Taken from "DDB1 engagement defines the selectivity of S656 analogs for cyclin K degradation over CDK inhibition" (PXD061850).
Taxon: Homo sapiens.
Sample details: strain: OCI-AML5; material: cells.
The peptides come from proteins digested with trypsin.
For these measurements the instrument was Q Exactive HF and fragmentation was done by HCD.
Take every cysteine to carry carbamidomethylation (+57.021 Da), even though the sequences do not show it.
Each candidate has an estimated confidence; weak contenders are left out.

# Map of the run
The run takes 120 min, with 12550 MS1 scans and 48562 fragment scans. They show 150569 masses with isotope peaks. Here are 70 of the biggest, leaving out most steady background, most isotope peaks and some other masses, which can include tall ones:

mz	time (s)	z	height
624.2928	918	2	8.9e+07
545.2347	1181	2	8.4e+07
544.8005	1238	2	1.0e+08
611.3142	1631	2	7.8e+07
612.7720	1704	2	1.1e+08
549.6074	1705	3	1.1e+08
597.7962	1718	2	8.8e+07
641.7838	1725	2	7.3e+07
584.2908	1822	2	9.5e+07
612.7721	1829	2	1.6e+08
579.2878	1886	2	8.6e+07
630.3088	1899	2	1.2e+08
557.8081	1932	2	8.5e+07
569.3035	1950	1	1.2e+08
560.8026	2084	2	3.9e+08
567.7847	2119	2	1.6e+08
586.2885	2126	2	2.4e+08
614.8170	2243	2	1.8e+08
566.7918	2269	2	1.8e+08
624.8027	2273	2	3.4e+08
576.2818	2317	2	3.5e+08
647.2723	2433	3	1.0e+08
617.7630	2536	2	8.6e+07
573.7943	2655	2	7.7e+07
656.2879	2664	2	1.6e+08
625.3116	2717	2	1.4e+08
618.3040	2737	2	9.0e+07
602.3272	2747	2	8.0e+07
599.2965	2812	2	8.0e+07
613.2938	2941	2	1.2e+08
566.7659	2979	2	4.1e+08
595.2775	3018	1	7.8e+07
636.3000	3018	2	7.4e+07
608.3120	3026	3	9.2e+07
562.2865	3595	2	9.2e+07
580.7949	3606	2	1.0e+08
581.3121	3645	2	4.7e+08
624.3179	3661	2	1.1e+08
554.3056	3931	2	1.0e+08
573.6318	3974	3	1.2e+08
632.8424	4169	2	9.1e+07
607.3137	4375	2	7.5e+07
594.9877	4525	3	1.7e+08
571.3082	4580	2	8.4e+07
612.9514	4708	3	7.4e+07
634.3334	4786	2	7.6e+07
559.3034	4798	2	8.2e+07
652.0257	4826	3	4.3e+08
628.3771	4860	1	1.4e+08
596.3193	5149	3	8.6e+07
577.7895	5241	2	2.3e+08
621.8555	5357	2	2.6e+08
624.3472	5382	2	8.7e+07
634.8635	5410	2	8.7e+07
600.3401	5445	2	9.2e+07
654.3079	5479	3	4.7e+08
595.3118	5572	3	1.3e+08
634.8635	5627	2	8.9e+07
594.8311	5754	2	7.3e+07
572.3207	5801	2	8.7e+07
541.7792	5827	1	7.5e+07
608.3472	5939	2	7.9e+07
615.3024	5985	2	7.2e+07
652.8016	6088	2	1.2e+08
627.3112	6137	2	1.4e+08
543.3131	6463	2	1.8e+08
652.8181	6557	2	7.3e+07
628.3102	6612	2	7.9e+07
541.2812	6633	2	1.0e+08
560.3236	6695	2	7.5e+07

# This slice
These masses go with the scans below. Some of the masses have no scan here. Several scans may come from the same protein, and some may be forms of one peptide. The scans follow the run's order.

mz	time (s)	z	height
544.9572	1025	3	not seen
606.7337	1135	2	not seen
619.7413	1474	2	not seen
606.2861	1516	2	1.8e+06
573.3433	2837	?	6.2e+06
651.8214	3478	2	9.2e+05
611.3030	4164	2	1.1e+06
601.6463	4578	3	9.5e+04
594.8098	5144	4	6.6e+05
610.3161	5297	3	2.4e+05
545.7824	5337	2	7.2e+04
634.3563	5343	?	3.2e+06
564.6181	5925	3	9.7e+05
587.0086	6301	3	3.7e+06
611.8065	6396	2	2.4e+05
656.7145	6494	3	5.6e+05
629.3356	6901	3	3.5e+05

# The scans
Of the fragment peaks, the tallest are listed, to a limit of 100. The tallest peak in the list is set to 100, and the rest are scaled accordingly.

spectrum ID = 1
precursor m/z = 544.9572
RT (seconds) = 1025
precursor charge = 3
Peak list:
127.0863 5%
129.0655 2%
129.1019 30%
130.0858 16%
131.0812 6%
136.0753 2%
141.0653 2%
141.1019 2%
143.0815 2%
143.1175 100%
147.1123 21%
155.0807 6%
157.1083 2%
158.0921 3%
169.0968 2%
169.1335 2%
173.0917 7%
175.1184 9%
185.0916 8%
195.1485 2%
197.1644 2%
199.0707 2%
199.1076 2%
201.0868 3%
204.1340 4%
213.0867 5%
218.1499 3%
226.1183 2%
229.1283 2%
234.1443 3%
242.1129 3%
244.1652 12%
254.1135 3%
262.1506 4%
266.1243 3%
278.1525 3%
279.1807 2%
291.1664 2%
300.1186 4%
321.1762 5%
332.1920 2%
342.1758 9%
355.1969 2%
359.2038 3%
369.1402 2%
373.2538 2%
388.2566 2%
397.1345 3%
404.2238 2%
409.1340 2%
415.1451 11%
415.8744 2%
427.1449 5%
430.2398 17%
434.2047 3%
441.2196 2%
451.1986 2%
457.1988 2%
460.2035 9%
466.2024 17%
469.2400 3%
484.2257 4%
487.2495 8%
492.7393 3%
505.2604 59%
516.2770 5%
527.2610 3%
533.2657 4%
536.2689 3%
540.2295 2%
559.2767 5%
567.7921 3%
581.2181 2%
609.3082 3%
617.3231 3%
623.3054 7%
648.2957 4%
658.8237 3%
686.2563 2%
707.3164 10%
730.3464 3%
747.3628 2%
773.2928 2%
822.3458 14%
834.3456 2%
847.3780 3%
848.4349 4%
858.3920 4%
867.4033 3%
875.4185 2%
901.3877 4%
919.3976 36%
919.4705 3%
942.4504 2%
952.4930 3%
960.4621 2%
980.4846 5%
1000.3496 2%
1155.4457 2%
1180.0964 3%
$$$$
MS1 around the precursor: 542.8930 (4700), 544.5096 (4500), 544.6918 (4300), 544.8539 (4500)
Annotated peaks: no ion series assigned
ID: no peptide assigned

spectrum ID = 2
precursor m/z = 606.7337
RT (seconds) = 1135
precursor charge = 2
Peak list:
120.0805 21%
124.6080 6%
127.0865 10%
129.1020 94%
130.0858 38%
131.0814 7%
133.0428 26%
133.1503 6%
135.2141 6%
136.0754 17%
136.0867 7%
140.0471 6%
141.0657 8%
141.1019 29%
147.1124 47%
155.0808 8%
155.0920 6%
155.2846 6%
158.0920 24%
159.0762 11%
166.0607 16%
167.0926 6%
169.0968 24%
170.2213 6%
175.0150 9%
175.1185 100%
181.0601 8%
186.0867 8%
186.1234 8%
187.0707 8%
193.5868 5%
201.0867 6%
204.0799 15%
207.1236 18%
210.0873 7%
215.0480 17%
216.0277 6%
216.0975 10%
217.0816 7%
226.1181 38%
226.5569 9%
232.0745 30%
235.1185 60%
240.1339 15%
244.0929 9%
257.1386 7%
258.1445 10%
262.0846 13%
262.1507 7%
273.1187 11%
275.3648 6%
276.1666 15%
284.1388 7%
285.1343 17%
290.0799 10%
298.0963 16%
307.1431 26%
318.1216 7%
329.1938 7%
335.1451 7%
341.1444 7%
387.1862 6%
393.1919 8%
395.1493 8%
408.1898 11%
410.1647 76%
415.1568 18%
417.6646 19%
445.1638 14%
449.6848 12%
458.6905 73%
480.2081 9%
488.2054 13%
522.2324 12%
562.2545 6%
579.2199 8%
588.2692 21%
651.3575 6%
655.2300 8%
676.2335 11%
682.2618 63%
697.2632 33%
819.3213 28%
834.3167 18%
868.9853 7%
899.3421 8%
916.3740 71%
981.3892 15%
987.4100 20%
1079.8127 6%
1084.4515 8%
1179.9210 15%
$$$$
Annotated peaks:
- y1, 147.1124
- y2, 307.1431
- y3, 408.1898
- y5, 697.2632
- y6, 834.3167
- y6²⁺, 417.6646
- y7, 981.3892
- b2, 232.0745
- b5, 676.2335
- y1-H2O, 129.1020
- y1-NH3, 130.0858
- a2, 204.0799
- immonium F, 120.0805
- immonium C(cam), 133.0428
ID: ACFHCETCK
Confidence: 99%
Alternative assignments: none
From: LIM and SH3 domain protein 1 (LASP1, Q14847)
Another precursor seems to contribute: GAPAPHCEMSR/2 at m/z 606.77, with y1 175.1185, b3 226.1181, y2 262.1507, y3 393.1919, y4 522.2324, y5 682.2618, y6 819.3213, y7 916.3740, y8 987.4100

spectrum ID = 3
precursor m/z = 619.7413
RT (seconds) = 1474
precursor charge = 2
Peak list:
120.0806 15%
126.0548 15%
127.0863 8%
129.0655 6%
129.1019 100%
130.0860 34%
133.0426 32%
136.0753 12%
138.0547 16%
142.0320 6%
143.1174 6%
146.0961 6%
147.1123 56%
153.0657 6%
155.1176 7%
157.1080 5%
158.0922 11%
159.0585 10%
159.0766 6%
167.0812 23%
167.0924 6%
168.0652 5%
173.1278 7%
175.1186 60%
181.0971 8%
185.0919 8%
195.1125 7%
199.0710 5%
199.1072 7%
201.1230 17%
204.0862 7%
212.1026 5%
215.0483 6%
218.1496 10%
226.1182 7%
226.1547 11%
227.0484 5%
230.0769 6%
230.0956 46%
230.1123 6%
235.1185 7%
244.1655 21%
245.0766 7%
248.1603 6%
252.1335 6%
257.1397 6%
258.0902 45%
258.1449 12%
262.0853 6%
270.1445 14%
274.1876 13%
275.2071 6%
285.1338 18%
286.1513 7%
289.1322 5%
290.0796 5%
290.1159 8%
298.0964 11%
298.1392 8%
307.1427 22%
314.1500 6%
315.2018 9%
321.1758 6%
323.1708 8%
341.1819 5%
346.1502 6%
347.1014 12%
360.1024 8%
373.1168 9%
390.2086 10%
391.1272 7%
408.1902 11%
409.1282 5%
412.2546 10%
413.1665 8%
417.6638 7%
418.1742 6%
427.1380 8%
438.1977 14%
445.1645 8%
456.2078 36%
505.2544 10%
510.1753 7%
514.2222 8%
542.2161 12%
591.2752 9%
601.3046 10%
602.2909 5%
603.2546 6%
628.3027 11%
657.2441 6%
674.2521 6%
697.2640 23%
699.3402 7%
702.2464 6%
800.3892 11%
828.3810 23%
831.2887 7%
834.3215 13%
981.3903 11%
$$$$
Relative to scan 2, this peptide measures about 26.02 Da heavier. Recurring here: scan 2's y1, y2, y3, y5, y6, y6²⁺ and y7. Moved by the same mass: scan 2's b2 to 258.0902, b5 to 702.2464.
Annotated peaks:
- y1, 147.1123
- y2, 307.1427
- y3, 408.1902
- y5, 697.2640
- y6, 834.3215
- y6²⁺, 417.6638
- y7, 981.3903
- b2, 258.0902
- b4, 542.2161
- b5, 702.2464
- b6, 831.2887
- y1-H2O, 129.1019
- y1-NH3, 130.0860
- y2-H2O, 289.1322
- y2-NH3, 290.1159
- a2, 230.0956
- a4, 514.2222
- a5, 674.2521
- internal CET-H2O, 373.1168
- internal CET, 391.1272
- internal HCE-H2O, 409.1282
- internal HCE, 427.1380
- internal CFH, 445.1645
- immonium F, 120.0806
- immonium C(cam), 133.0426
ID: (+26.02)-ACFHCETCK
Confidence: 90%
Alternative assignments: none
From: LIM and SH3 domain protein 1 (LASP1, Q14847)

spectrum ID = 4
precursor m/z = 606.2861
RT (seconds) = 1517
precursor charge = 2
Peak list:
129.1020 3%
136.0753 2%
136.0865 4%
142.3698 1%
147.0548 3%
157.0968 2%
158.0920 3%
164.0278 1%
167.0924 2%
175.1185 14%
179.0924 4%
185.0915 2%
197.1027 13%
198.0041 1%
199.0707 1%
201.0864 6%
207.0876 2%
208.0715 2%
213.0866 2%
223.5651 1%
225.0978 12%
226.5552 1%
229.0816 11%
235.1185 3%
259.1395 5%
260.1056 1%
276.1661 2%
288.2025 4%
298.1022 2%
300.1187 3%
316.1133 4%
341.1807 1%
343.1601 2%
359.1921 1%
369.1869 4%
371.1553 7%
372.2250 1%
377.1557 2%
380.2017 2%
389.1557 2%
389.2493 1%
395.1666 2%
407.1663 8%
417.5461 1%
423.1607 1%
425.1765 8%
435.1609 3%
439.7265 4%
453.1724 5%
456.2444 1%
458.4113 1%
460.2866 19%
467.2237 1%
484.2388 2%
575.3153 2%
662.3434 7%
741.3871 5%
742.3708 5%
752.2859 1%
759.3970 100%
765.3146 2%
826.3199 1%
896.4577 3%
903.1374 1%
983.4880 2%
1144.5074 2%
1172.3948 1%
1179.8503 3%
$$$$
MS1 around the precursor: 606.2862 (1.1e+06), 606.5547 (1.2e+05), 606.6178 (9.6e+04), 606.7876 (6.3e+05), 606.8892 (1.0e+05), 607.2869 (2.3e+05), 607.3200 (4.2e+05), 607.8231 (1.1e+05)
Annotated peaks:
- y1, 175.1185
- y2, 276.1661
- y3, 389.2493
- y4, 460.2866
- y5, 575.3153
- y6, 662.3434
- y7, 759.3970
- y7²⁺, 380.2017
- y8, 896.4577
- y9, 983.4880
- b2, 229.0816
- b3, 316.1133
- b4, 453.1724
- b7, 752.2859
- y1-NH3, 158.0920
- y2-NH3, 259.1395
- y3-NH3, 372.2250
- y7-H2O, 741.3871
- y7-NH3, 742.3708
- y8-H2O²⁺, 439.7265
- b3-H2O, 298.1022
- b4-H2O, 435.1609
- a2, 201.0864
- a4, 425.1765
- internal PS-CO, 157.0968
- internal PS, 185.0915
- internal SH-CO, 197.1027
- internal SH-H2O, 207.0876
- internal SH, 225.0978
- internal HP, 235.1185
- internal PSD, 300.1187
- internal PSDA, 371.1553
- internal PSDAL, 484.2388
ID: (+26.02)-SDSHPSDALTR
Confidence: 85%
Alternative assignments: none
From: Very long-chain specific acyl-CoA dehydrogenase, mitochondrial (ACADVL, P49748)

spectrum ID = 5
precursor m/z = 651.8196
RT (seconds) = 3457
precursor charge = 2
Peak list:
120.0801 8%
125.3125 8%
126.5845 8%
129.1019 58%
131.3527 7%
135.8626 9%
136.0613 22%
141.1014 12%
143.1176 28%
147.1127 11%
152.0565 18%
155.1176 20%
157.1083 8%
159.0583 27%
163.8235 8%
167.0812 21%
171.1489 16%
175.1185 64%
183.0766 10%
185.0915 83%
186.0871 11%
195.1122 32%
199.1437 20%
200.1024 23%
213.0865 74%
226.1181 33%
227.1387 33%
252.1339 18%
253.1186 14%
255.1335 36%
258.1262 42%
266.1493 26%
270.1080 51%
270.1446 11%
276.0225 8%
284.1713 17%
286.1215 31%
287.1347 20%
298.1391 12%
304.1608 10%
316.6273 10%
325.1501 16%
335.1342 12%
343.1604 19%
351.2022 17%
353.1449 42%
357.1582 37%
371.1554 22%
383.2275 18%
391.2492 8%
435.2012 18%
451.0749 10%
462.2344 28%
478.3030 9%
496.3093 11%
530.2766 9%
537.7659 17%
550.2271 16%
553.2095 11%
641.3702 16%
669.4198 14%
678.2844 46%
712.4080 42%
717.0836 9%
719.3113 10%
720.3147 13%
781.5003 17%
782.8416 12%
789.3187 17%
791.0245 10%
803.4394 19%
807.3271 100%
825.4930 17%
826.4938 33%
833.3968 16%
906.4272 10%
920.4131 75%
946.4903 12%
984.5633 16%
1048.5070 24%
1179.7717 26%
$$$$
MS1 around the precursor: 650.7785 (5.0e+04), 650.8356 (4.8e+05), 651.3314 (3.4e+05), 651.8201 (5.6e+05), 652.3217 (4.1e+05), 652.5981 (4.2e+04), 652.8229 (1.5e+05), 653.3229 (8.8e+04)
Annotated peaks:
- y1, 175.1185
- y2, 304.1608
- y3, 435.2012
- y4, 550.2271
- y5, 678.2844
- y6, 807.3271
- y7, 920.4131
- y8, 1048.5070
- b2, 255.1335
- b3, 383.2275
- b4, 496.3093
- y1-H2O, 157.1083
- y2-NH3, 287.1347
- y6-H2O, 789.3187
- b4-H2O, 478.3030
- a2, 227.1387
ID: (+26.02)-IDKLEQDMER
Confidence: 90%
Alternative assignments: none
From: Zinc finger CCCH domain-containing protein 15 (ZC3H15, Q8WU90)

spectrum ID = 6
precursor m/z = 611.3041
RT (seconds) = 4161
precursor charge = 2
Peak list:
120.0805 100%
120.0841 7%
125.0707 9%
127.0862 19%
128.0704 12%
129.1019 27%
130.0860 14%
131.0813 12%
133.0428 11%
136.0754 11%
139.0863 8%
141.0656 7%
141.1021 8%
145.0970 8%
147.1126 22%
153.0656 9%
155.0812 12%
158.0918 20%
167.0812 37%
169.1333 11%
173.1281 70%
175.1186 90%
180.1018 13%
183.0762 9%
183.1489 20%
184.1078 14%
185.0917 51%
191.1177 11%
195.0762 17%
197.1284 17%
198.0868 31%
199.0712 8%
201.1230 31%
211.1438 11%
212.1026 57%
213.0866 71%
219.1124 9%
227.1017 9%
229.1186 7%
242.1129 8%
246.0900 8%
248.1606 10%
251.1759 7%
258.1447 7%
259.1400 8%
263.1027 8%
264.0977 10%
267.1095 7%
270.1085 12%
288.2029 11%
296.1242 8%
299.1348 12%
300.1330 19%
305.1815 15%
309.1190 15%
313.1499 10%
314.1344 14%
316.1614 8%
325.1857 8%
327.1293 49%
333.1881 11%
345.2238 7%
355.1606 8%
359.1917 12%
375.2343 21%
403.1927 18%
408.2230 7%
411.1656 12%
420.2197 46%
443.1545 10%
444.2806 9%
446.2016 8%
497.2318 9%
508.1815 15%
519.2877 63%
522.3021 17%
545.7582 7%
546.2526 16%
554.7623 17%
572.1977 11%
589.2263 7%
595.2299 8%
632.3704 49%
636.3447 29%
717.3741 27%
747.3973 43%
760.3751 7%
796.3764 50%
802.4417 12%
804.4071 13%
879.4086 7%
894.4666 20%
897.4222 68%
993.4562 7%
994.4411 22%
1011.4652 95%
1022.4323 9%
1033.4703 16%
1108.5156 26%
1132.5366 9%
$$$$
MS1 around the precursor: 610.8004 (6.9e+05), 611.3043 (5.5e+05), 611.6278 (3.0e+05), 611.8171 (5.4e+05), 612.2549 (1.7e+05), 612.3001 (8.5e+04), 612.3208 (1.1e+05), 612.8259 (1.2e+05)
Annotated peaks:
- y1, 175.1186
- y2, 288.2029
- y3, 375.2343
- y4, 522.3021
- y5, 636.3447
- y6, 796.3764
- y7, 897.4222
- y8, 1011.4652
- y9, 1108.5156
- y9²⁺, 554.7623
- b2, 211.1438
- b3, 325.1857
- y1-NH3, 158.0918
- y7-H2O, 879.4086
- y8-H2O, 993.4562
- y8-NH3, 994.4411
- y8-H2O²⁺, 497.2318
- y9-H2O²⁺, 545.7582
- y9-NH3²⁺, 546.2526
- b4-H2O, 408.2230
- a2, 183.1489
- internal PNT, 313.1499
- immonium F, 120.0805
- immonium C(cam), 133.0428
ID: LPNTCNFSIR
Confidence: 99%
Alternative assignments: none
From: Selenocysteine lyase (SCLY, Q96I15)

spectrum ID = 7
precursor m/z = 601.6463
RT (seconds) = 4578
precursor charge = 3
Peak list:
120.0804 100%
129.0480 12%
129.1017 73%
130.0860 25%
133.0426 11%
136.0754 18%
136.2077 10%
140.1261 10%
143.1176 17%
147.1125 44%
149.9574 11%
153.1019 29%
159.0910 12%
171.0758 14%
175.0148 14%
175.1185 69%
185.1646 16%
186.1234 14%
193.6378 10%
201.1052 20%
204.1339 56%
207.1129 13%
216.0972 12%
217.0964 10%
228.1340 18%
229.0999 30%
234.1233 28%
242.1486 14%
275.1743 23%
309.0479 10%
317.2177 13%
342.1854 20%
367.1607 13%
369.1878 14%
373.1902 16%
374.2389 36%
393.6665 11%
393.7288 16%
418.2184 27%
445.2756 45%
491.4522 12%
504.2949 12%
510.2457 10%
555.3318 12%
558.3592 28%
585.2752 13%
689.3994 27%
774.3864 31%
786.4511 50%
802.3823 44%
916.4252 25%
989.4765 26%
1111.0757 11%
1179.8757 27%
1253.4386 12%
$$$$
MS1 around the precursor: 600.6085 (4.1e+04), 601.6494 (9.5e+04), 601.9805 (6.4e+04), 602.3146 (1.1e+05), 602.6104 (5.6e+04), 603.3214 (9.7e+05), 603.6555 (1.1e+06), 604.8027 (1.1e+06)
Annotated peaks:
- y1, 147.1125
- y2, 204.1339
- y3, 317.2177
- y4, 374.2389
- y5, 445.2756
- y6, 558.3592
- y7, 689.3994
- y8, 786.4511
- y8²⁺, 393.7288
- b3, 418.2184
- b7, 802.3823
- b8, 916.4252
- y1-H2O, 129.1017
- y1-NH3, 130.0860
- y2-H2O, 186.1234
- a2, 234.1233
- a7, 774.3864
- internal PM-CO, 201.1052
- internal NT, 216.0972
- internal GLG, 228.1340
- internal PM, 229.0999
- internal IAG, 242.1486
- internal PMI, 342.1854
- internal MIAG, 373.1902
- immonium F, 120.0804
ID: NFRPGTENTPMIAGLGK
Confidence: 99%
Alternative assignments: none
From: Selenocysteine lyase (SCLY, Q96I15)

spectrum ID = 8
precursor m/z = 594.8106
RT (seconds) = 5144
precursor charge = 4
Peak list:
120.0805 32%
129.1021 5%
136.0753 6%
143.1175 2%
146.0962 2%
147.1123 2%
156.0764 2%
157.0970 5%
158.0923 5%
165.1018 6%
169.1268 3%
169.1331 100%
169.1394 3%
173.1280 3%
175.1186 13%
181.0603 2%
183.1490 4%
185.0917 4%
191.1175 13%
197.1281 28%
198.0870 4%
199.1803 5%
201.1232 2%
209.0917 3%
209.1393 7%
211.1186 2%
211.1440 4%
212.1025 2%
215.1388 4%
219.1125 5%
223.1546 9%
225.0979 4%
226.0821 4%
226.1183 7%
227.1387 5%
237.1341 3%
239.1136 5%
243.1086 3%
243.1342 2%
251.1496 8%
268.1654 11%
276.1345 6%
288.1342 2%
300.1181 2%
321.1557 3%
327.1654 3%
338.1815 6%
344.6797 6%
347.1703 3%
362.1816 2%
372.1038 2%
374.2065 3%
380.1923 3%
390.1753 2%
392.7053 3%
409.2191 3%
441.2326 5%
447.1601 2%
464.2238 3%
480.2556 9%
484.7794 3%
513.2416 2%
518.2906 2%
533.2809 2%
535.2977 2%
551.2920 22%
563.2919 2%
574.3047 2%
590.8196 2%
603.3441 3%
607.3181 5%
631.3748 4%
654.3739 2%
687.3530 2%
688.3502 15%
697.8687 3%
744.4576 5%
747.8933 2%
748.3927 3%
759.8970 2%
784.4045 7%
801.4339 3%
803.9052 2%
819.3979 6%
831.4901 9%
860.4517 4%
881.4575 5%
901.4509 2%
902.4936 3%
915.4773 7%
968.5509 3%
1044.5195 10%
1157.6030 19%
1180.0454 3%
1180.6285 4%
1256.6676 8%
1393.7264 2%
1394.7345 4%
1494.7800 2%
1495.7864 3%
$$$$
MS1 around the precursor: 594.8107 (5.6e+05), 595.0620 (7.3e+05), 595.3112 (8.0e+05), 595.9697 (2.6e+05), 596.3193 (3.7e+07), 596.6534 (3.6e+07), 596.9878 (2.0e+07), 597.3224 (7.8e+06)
Annotated peaks:
- y1, 175.1186
- y2, 338.1815
- y3, 409.2191
- y4, 480.2556
- y5, 551.2920
- y6, 688.3502
- y6²⁺, 344.6797
- y7, 801.4339
- y8, 915.4773
- y9, 1044.5195
- y10, 1157.6030
- y11, 1256.6676
- y12, 1393.7264
- y13, 1494.7800
- y13²⁺, 747.8933
- y15²⁺, 860.4517
- b2, 197.1281
- b3, 268.1654
- y1-NH3, 158.0923
- y2-NH3, 321.1557
- y7-NH3, 784.4045
- y7-NH3²⁺, 392.7053
- a2, 169.1331
- internal AF-CO, 191.1175
- internal HV-CO, 209.1393
- internal TH-CO, 211.1186
- internal NP, 212.1025
- internal IE-CO, 215.1388
- internal AF, 219.1125
- internal LH-CO, 223.1546
- internal PQ, 226.1183
- internal HV, 237.1341
- internal TH, 239.1136
- internal QN, 243.1086
- internal IE, 243.1342
- internal LH, 251.1496
- internal FQ, 276.1345
- internal PQT, 327.1654
- internal AFQ, 347.1703
- internal FQN, 390.1753
- internal PQTH, 464.2238
- internal PQTHV, 563.2919
- immonium F, 120.0805
- immonium Y, 136.0753
- y13²⁺ 13C, 748.3927
- y13 13C, 1495.7864
ID: (+26.02)-AVAFQNPQTHVIENLHAAAYR
Confidence: 85%
Alternative assignments: none
From: Cytochrome b-c1 complex subunit 2, mitochondrial (UQCRC2, P22695)

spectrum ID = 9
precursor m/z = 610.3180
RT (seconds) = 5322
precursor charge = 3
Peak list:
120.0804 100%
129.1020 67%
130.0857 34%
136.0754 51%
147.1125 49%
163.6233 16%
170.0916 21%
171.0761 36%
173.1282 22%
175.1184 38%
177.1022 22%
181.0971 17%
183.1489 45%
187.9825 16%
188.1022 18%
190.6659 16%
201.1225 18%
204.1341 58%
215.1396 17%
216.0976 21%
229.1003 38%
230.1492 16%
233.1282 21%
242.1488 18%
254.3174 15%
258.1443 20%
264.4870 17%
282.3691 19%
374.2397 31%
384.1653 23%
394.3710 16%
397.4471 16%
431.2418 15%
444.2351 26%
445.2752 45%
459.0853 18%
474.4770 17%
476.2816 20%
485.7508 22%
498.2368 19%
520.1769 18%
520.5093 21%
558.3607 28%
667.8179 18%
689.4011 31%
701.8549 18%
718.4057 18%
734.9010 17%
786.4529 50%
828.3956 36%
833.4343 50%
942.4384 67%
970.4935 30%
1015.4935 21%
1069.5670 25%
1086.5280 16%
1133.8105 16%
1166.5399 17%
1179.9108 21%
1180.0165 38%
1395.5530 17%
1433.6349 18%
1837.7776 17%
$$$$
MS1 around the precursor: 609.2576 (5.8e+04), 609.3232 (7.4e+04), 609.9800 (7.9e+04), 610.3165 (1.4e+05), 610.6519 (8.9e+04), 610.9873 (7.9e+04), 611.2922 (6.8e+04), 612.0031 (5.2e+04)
Relative to scan 7, this peptide measures about 26.02 Da heavier. Recurring here: scan 7's y1, y2, y4, y5, y6, y7 and y8. Moved by the same mass: that scan's b3 to 444.2351, b7 to 828.3956, b8 to 942.4384.
Annotated peaks:
- y1, 147.1125
- y2, 204.1341
- y4, 374.2397
- y5, 445.2752
- y6, 558.3607
- y7, 689.4011
- y8, 786.4529
- b3, 444.2351
- b7, 828.3956
- b8, 942.4384
- y1-H2O, 129.1020
- y1-NH3, 130.0857
- internal IAG, 242.1488
- immonium F, 120.0804
ID: (+26.02)-NFRPGTENTPMIAGLGK
Confidence: 75%
Alternative assignments: none
From: Selenocysteine lyase (SCLY, Q96I15), if the peptide is right

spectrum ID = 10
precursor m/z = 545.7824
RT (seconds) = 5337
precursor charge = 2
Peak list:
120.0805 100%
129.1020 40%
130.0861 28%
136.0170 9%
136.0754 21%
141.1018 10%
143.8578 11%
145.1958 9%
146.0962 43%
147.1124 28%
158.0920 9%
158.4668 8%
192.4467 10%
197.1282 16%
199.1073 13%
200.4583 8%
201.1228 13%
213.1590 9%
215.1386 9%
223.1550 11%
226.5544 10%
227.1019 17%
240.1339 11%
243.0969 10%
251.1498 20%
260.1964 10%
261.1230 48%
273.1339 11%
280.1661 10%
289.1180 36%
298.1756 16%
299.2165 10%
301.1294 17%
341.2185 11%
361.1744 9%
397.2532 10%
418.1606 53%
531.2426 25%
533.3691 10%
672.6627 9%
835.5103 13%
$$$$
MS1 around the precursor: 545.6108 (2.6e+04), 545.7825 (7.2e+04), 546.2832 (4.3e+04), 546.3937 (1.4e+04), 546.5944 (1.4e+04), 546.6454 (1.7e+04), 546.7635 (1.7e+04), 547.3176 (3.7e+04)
Annotated peaks:
- y1, 147.1124
- y2, 260.1964
- y3, 397.2532
- b2, 289.1180
- b3, 418.1606
- b4, 531.2426
- y1-H2O, 129.1020
- y1-NH3, 130.0861
- a1, 146.0962
- a2, 261.1230
- internal HL-CO, 223.1550
- internal HL, 251.1498
- internal YH-CO, 273.1339
- internal YH, 301.1294
- immonium F, 120.0805
- immonium Y, 136.0754
ID: (+26.02)-FDELYHLK
Confidence: 90%
Alternative assignments: none
From: Disks large-associated protein 4 (DLGAP4, Q9Y2H0)

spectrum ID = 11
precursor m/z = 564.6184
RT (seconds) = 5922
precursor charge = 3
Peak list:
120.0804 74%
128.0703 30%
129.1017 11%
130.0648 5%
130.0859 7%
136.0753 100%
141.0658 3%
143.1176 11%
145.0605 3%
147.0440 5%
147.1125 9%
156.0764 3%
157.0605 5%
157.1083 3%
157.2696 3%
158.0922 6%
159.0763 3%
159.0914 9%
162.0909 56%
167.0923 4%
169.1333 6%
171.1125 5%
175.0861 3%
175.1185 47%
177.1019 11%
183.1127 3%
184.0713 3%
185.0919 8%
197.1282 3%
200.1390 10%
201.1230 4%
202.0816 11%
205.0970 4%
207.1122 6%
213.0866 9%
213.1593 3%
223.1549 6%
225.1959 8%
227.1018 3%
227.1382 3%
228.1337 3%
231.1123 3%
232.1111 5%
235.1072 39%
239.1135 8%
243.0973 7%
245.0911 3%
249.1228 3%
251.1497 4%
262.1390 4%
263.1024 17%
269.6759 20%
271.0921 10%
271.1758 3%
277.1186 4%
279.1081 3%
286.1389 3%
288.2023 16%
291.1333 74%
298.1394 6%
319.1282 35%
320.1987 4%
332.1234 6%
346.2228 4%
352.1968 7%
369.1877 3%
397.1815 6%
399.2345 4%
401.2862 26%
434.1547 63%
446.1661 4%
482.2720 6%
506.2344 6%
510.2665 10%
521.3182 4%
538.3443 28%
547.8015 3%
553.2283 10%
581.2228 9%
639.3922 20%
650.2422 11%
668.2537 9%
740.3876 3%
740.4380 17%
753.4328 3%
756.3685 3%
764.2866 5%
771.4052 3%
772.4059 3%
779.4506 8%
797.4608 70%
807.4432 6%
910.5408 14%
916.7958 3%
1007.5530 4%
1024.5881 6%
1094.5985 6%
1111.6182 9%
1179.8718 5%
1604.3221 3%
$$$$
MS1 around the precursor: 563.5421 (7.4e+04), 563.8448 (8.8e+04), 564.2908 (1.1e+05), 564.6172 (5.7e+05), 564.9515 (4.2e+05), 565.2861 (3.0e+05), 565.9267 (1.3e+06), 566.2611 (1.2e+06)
Annotated peaks:
- y1, 175.1185
- y2, 288.2023
- y3, 401.2862
- y4, 538.3443
- y4²⁺, 269.6759
- y5, 639.3922
- y5²⁺, 320.1987
- y6, 740.4380
- y7, 797.4608
- y7²⁺, 399.2345
- y8, 910.5408
- y9, 1024.5881
- y10, 1111.6182
- b2, 319.1282
- b3, 434.1547
- b4, 581.2228
- b5, 668.2537
- y1-H2O, 157.1083
- y1-NH3, 158.0922
- y2-NH3, 271.1758
- y4-NH3, 521.3182
- y7-H2O, 779.4506
- y9-NH3, 1007.5530
- y10-NH3, 1094.5985
- y10-NH3²⁺, 547.8015
- b5-H2O, 650.2422
- b6-H2O, 764.2866
- a1, 162.0909
- a2, 291.1333
- a4, 553.2283
- internal GT-H2O, 141.0658
- internal LG-CO, 143.1176
- internal GT, 159.0763
- internal LG, 171.1125
- internal SN-H2O, 184.0713
- internal NL-CO, 200.1390
- internal SN, 202.0816
- internal FS-CO, 207.1122
- internal HL-CO, 223.1549
- internal NL, 228.1337
- internal FS, 235.1072
- internal TH, 239.1135
- internal HL, 251.1497
- internal DF, 263.1024
- internal THL, 352.1968
- internal GTTH, 397.1815
- immonium F, 120.0804
- immonium Y, 136.0753
ID: (+26.02)-YEDFSNLGTTHLLR
Confidence: 90%
Alternative assignments: none
From: Cytochrome b-c1 complex subunit 2, mitochondrial (UQCRC2, P22695)

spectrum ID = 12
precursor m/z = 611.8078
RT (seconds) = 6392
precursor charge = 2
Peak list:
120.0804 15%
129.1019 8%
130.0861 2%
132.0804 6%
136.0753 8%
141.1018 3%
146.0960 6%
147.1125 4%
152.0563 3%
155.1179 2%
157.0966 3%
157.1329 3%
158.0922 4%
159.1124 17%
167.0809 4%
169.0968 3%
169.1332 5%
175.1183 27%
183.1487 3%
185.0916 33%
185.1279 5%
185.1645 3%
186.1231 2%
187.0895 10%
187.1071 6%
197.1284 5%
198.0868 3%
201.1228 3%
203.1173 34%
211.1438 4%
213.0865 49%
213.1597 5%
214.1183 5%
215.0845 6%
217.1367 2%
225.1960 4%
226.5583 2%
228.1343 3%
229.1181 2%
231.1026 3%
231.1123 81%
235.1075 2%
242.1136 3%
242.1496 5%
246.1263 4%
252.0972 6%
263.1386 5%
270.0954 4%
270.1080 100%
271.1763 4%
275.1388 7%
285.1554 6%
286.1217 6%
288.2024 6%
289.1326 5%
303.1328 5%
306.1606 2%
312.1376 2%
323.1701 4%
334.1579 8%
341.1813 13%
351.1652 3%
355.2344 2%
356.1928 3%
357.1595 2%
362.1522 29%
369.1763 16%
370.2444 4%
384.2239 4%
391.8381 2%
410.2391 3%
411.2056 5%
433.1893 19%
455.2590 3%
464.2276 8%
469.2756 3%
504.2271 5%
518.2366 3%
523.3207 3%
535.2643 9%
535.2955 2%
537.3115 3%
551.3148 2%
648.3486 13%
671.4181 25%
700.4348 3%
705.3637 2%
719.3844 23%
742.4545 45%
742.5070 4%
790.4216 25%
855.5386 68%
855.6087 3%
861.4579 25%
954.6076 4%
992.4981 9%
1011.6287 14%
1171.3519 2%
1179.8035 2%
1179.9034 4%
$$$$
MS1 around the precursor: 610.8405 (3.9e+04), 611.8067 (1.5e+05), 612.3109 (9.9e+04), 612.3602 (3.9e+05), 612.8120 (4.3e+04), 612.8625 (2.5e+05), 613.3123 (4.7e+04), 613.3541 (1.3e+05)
Annotated peaks:
- y1, 175.1183
- y2, 306.1606
- y4, 464.2276
- y5, 535.2643
- y6, 648.3486
- y7, 719.3844
- y8, 790.4216
- y9, 861.4579
- y10, 992.4981
- b2, 231.1123
- b3, 362.1522
- b4, 433.1893
- b5, 504.2271
- y1-NH3, 158.0922
- y2-NH3, 289.1326
- y5-NH3, 518.2366
- a1, 146.0960
- a2, 203.1173
- a3, 334.1579
- internal AAA, 214.1183
- internal LAG, 242.1496
- immonium F, 120.0804
ID: (+26.02)-FGMAAALAGTMR
Confidence: 85%
Alternative assignments: none
From: Very long-chain specific acyl-CoA dehydrogenase, mitochondrial (ACADVL, P49748)

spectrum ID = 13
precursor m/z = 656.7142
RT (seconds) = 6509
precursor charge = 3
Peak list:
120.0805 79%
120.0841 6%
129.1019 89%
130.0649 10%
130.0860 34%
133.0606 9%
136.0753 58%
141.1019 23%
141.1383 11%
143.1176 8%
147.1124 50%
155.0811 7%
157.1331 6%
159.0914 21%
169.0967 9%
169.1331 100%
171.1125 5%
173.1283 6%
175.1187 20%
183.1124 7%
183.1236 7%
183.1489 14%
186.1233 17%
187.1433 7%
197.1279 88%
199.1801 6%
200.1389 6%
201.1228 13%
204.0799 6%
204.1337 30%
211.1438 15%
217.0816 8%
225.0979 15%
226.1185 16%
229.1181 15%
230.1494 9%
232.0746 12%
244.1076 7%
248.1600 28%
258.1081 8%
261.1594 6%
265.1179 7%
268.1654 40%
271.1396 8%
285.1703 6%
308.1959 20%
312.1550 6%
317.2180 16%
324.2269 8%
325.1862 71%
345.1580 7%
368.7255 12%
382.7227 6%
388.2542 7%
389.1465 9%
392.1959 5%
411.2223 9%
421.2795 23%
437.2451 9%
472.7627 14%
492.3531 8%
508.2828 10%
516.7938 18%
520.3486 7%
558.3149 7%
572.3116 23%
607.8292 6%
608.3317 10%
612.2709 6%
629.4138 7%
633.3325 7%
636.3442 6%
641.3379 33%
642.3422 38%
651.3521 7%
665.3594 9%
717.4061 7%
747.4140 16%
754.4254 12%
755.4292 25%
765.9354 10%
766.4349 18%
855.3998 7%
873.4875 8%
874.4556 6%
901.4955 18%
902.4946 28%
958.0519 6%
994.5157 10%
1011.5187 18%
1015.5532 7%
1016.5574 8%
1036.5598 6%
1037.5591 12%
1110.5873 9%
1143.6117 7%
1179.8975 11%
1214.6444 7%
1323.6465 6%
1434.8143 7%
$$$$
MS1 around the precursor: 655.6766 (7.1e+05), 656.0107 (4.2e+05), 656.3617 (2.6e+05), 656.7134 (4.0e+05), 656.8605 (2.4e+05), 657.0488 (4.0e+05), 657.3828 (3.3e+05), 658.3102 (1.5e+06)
Annotated peaks:
- y1, 147.1124
- y2, 204.1337
- y3, 317.2180
- y4, 388.2542
- y9, 874.4556
- y10, 1011.5187
- y11, 1110.5873
- y14²⁺, 717.4061
- y15²⁺, 765.9354
- b2, 197.1279
- b3, 268.1654
- b4, 325.1862
- y1-H2O, 129.1019
- y1-NH3, 130.0860
- y2-H2O, 186.1233
- b15-H2O, 1434.8143
- a2, 169.1331
- internal DAA, 258.1081
- internal AAQ, 271.1396
- internal LPP, 308.1959
- internal PIL, 324.2269
- internal LPPI, 421.2795
- internal PPILV, 520.3486
- y15²⁺ 13C, 766.4349
ID: (+26.02)-VAAGLPPILVHTDAAQALGK
Confidence: 90%
Alternative assignments: none
From: Selenocysteine lyase (SCLY, Q96I15)

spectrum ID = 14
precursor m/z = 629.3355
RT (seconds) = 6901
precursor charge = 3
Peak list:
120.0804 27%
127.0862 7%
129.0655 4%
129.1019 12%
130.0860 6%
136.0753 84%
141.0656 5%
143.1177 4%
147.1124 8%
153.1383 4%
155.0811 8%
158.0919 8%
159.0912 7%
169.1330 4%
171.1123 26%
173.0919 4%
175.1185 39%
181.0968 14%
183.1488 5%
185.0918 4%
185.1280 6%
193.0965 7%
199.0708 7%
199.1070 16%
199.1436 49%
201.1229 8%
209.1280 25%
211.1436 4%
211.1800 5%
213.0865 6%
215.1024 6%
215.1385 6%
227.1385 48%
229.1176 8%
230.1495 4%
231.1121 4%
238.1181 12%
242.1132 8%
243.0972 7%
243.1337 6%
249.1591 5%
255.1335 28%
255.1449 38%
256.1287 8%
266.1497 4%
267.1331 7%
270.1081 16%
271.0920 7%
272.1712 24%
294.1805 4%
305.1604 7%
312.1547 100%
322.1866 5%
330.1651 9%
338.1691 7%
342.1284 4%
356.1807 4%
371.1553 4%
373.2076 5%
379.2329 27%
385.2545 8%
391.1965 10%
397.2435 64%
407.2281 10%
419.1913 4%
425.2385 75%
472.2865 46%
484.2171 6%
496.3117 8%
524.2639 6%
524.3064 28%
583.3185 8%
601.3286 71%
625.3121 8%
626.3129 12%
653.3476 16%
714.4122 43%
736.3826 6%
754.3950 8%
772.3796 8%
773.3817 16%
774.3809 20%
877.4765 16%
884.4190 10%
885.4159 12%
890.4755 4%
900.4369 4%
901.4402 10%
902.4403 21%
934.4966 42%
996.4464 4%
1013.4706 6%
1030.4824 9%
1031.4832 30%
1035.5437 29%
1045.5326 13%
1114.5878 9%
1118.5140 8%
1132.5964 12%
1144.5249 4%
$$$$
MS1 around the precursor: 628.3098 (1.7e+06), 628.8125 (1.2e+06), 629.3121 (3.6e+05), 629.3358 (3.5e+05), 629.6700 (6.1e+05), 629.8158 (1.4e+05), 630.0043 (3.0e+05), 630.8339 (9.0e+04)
Annotated peaks:
- y1, 175.1185
- y2, 272.1712
- y3, 385.2545
- y4, 472.2865
- y5, 601.3286
- y6, 714.4122
- y7, 877.4765
- y8, 934.4966
- y9, 1035.5437
- y10, 1132.5964
- b2, 255.1335
- b3, 312.1547
- b4, 425.2385
- b5, 524.3064
- b6, 653.3476
- b7, 754.3950
- y1-NH3, 158.0919
- y2-NH3, 255.1449
- y5-H2O, 583.3185
- y10-H2O, 1114.5878
- b4-H2O, 407.2281
- b7-H2O, 736.3826
- a2, 227.1385
- a4, 397.2435
- a5, 496.3117
- internal GL-CO, 143.1177
- internal GL, 171.1123
- internal TP-H2O, 181.0968
- internal LP-CO, 183.1488
- internal TP, 199.1070
- internal SL, 201.1229
- internal LP, 211.1436
- internal IE-CO, 215.1385
- internal VE, 229.1176
- internal PTG-H2O, 238.1181
- internal IE, 243.1337
- internal PTG, 256.1287
- internal VET, 330.1651
- internal PTGY, 419.1913
- immonium Y, 136.0753
ID: (+26.02)-LDGLVETPTGYIESLPR
Confidence: 85%
Alternative assignments: none
From: Nucleosome assembly protein 1-like 1 (NAP1L1, P55209)

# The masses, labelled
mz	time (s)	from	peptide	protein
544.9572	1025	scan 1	not assigned	-
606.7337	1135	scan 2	ACFHCETCK	LASP1
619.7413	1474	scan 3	(+26.02)-ACFHCETCK	LASP1
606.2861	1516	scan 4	(+26.02)-SDSHPSDALTR	ACADVL
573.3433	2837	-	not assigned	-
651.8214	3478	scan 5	(+26.02)-IDKLEQDMER	ZC3H15
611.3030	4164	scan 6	LPNTCNFSIR	SCLY
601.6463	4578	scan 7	NFRPGTENTPMIAGLGK	SCLY
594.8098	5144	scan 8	(+26.02)-AVAFQNPQTHVIENLHAAAYR	UQCRC2
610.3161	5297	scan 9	(+26.02)-NFRPGTENTPMIAGLGK (uncertain)	SCLY, if the peptide is right
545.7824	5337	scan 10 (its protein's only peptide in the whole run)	(+26.02)-FDELYHLK	DLGAP4 (rests on one peptide)
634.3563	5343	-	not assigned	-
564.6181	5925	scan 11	(+26.02)-YEDFSNLGTTHLLR	UQCRC2
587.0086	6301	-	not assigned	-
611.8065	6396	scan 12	(+26.02)-FGMAAALAGTMR	ACADVL
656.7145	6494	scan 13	(+26.02)-VAAGLPPILVHTDAAQALGK	SCLY
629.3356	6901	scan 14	(+26.02)-LDGLVETPTGYIESLPR	NAP1L1

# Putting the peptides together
- Scans 4 and 12: 2 peptides of Very long-chain specific acyl-CoA dehydrogenase, mitochondrial (ACADVL, P49748). These scans cover residues 52-62 and 342-353 of its 655 residues.
- Scans 6, 7 and 13: 3 peptides of Selenocysteine lyase (SCLY, Q96I15). These scans cover residues 221-240, 291-307 and 355-364 of its 445 residues. Scan 9 may belong here too.
- Scans 8 and 11: 2 peptides of Cytochrome b-c1 complex subunit 2, mitochondrial (UQCRC2, P22695). These scans cover residues 71-84 and 163-183 of its 453 residues.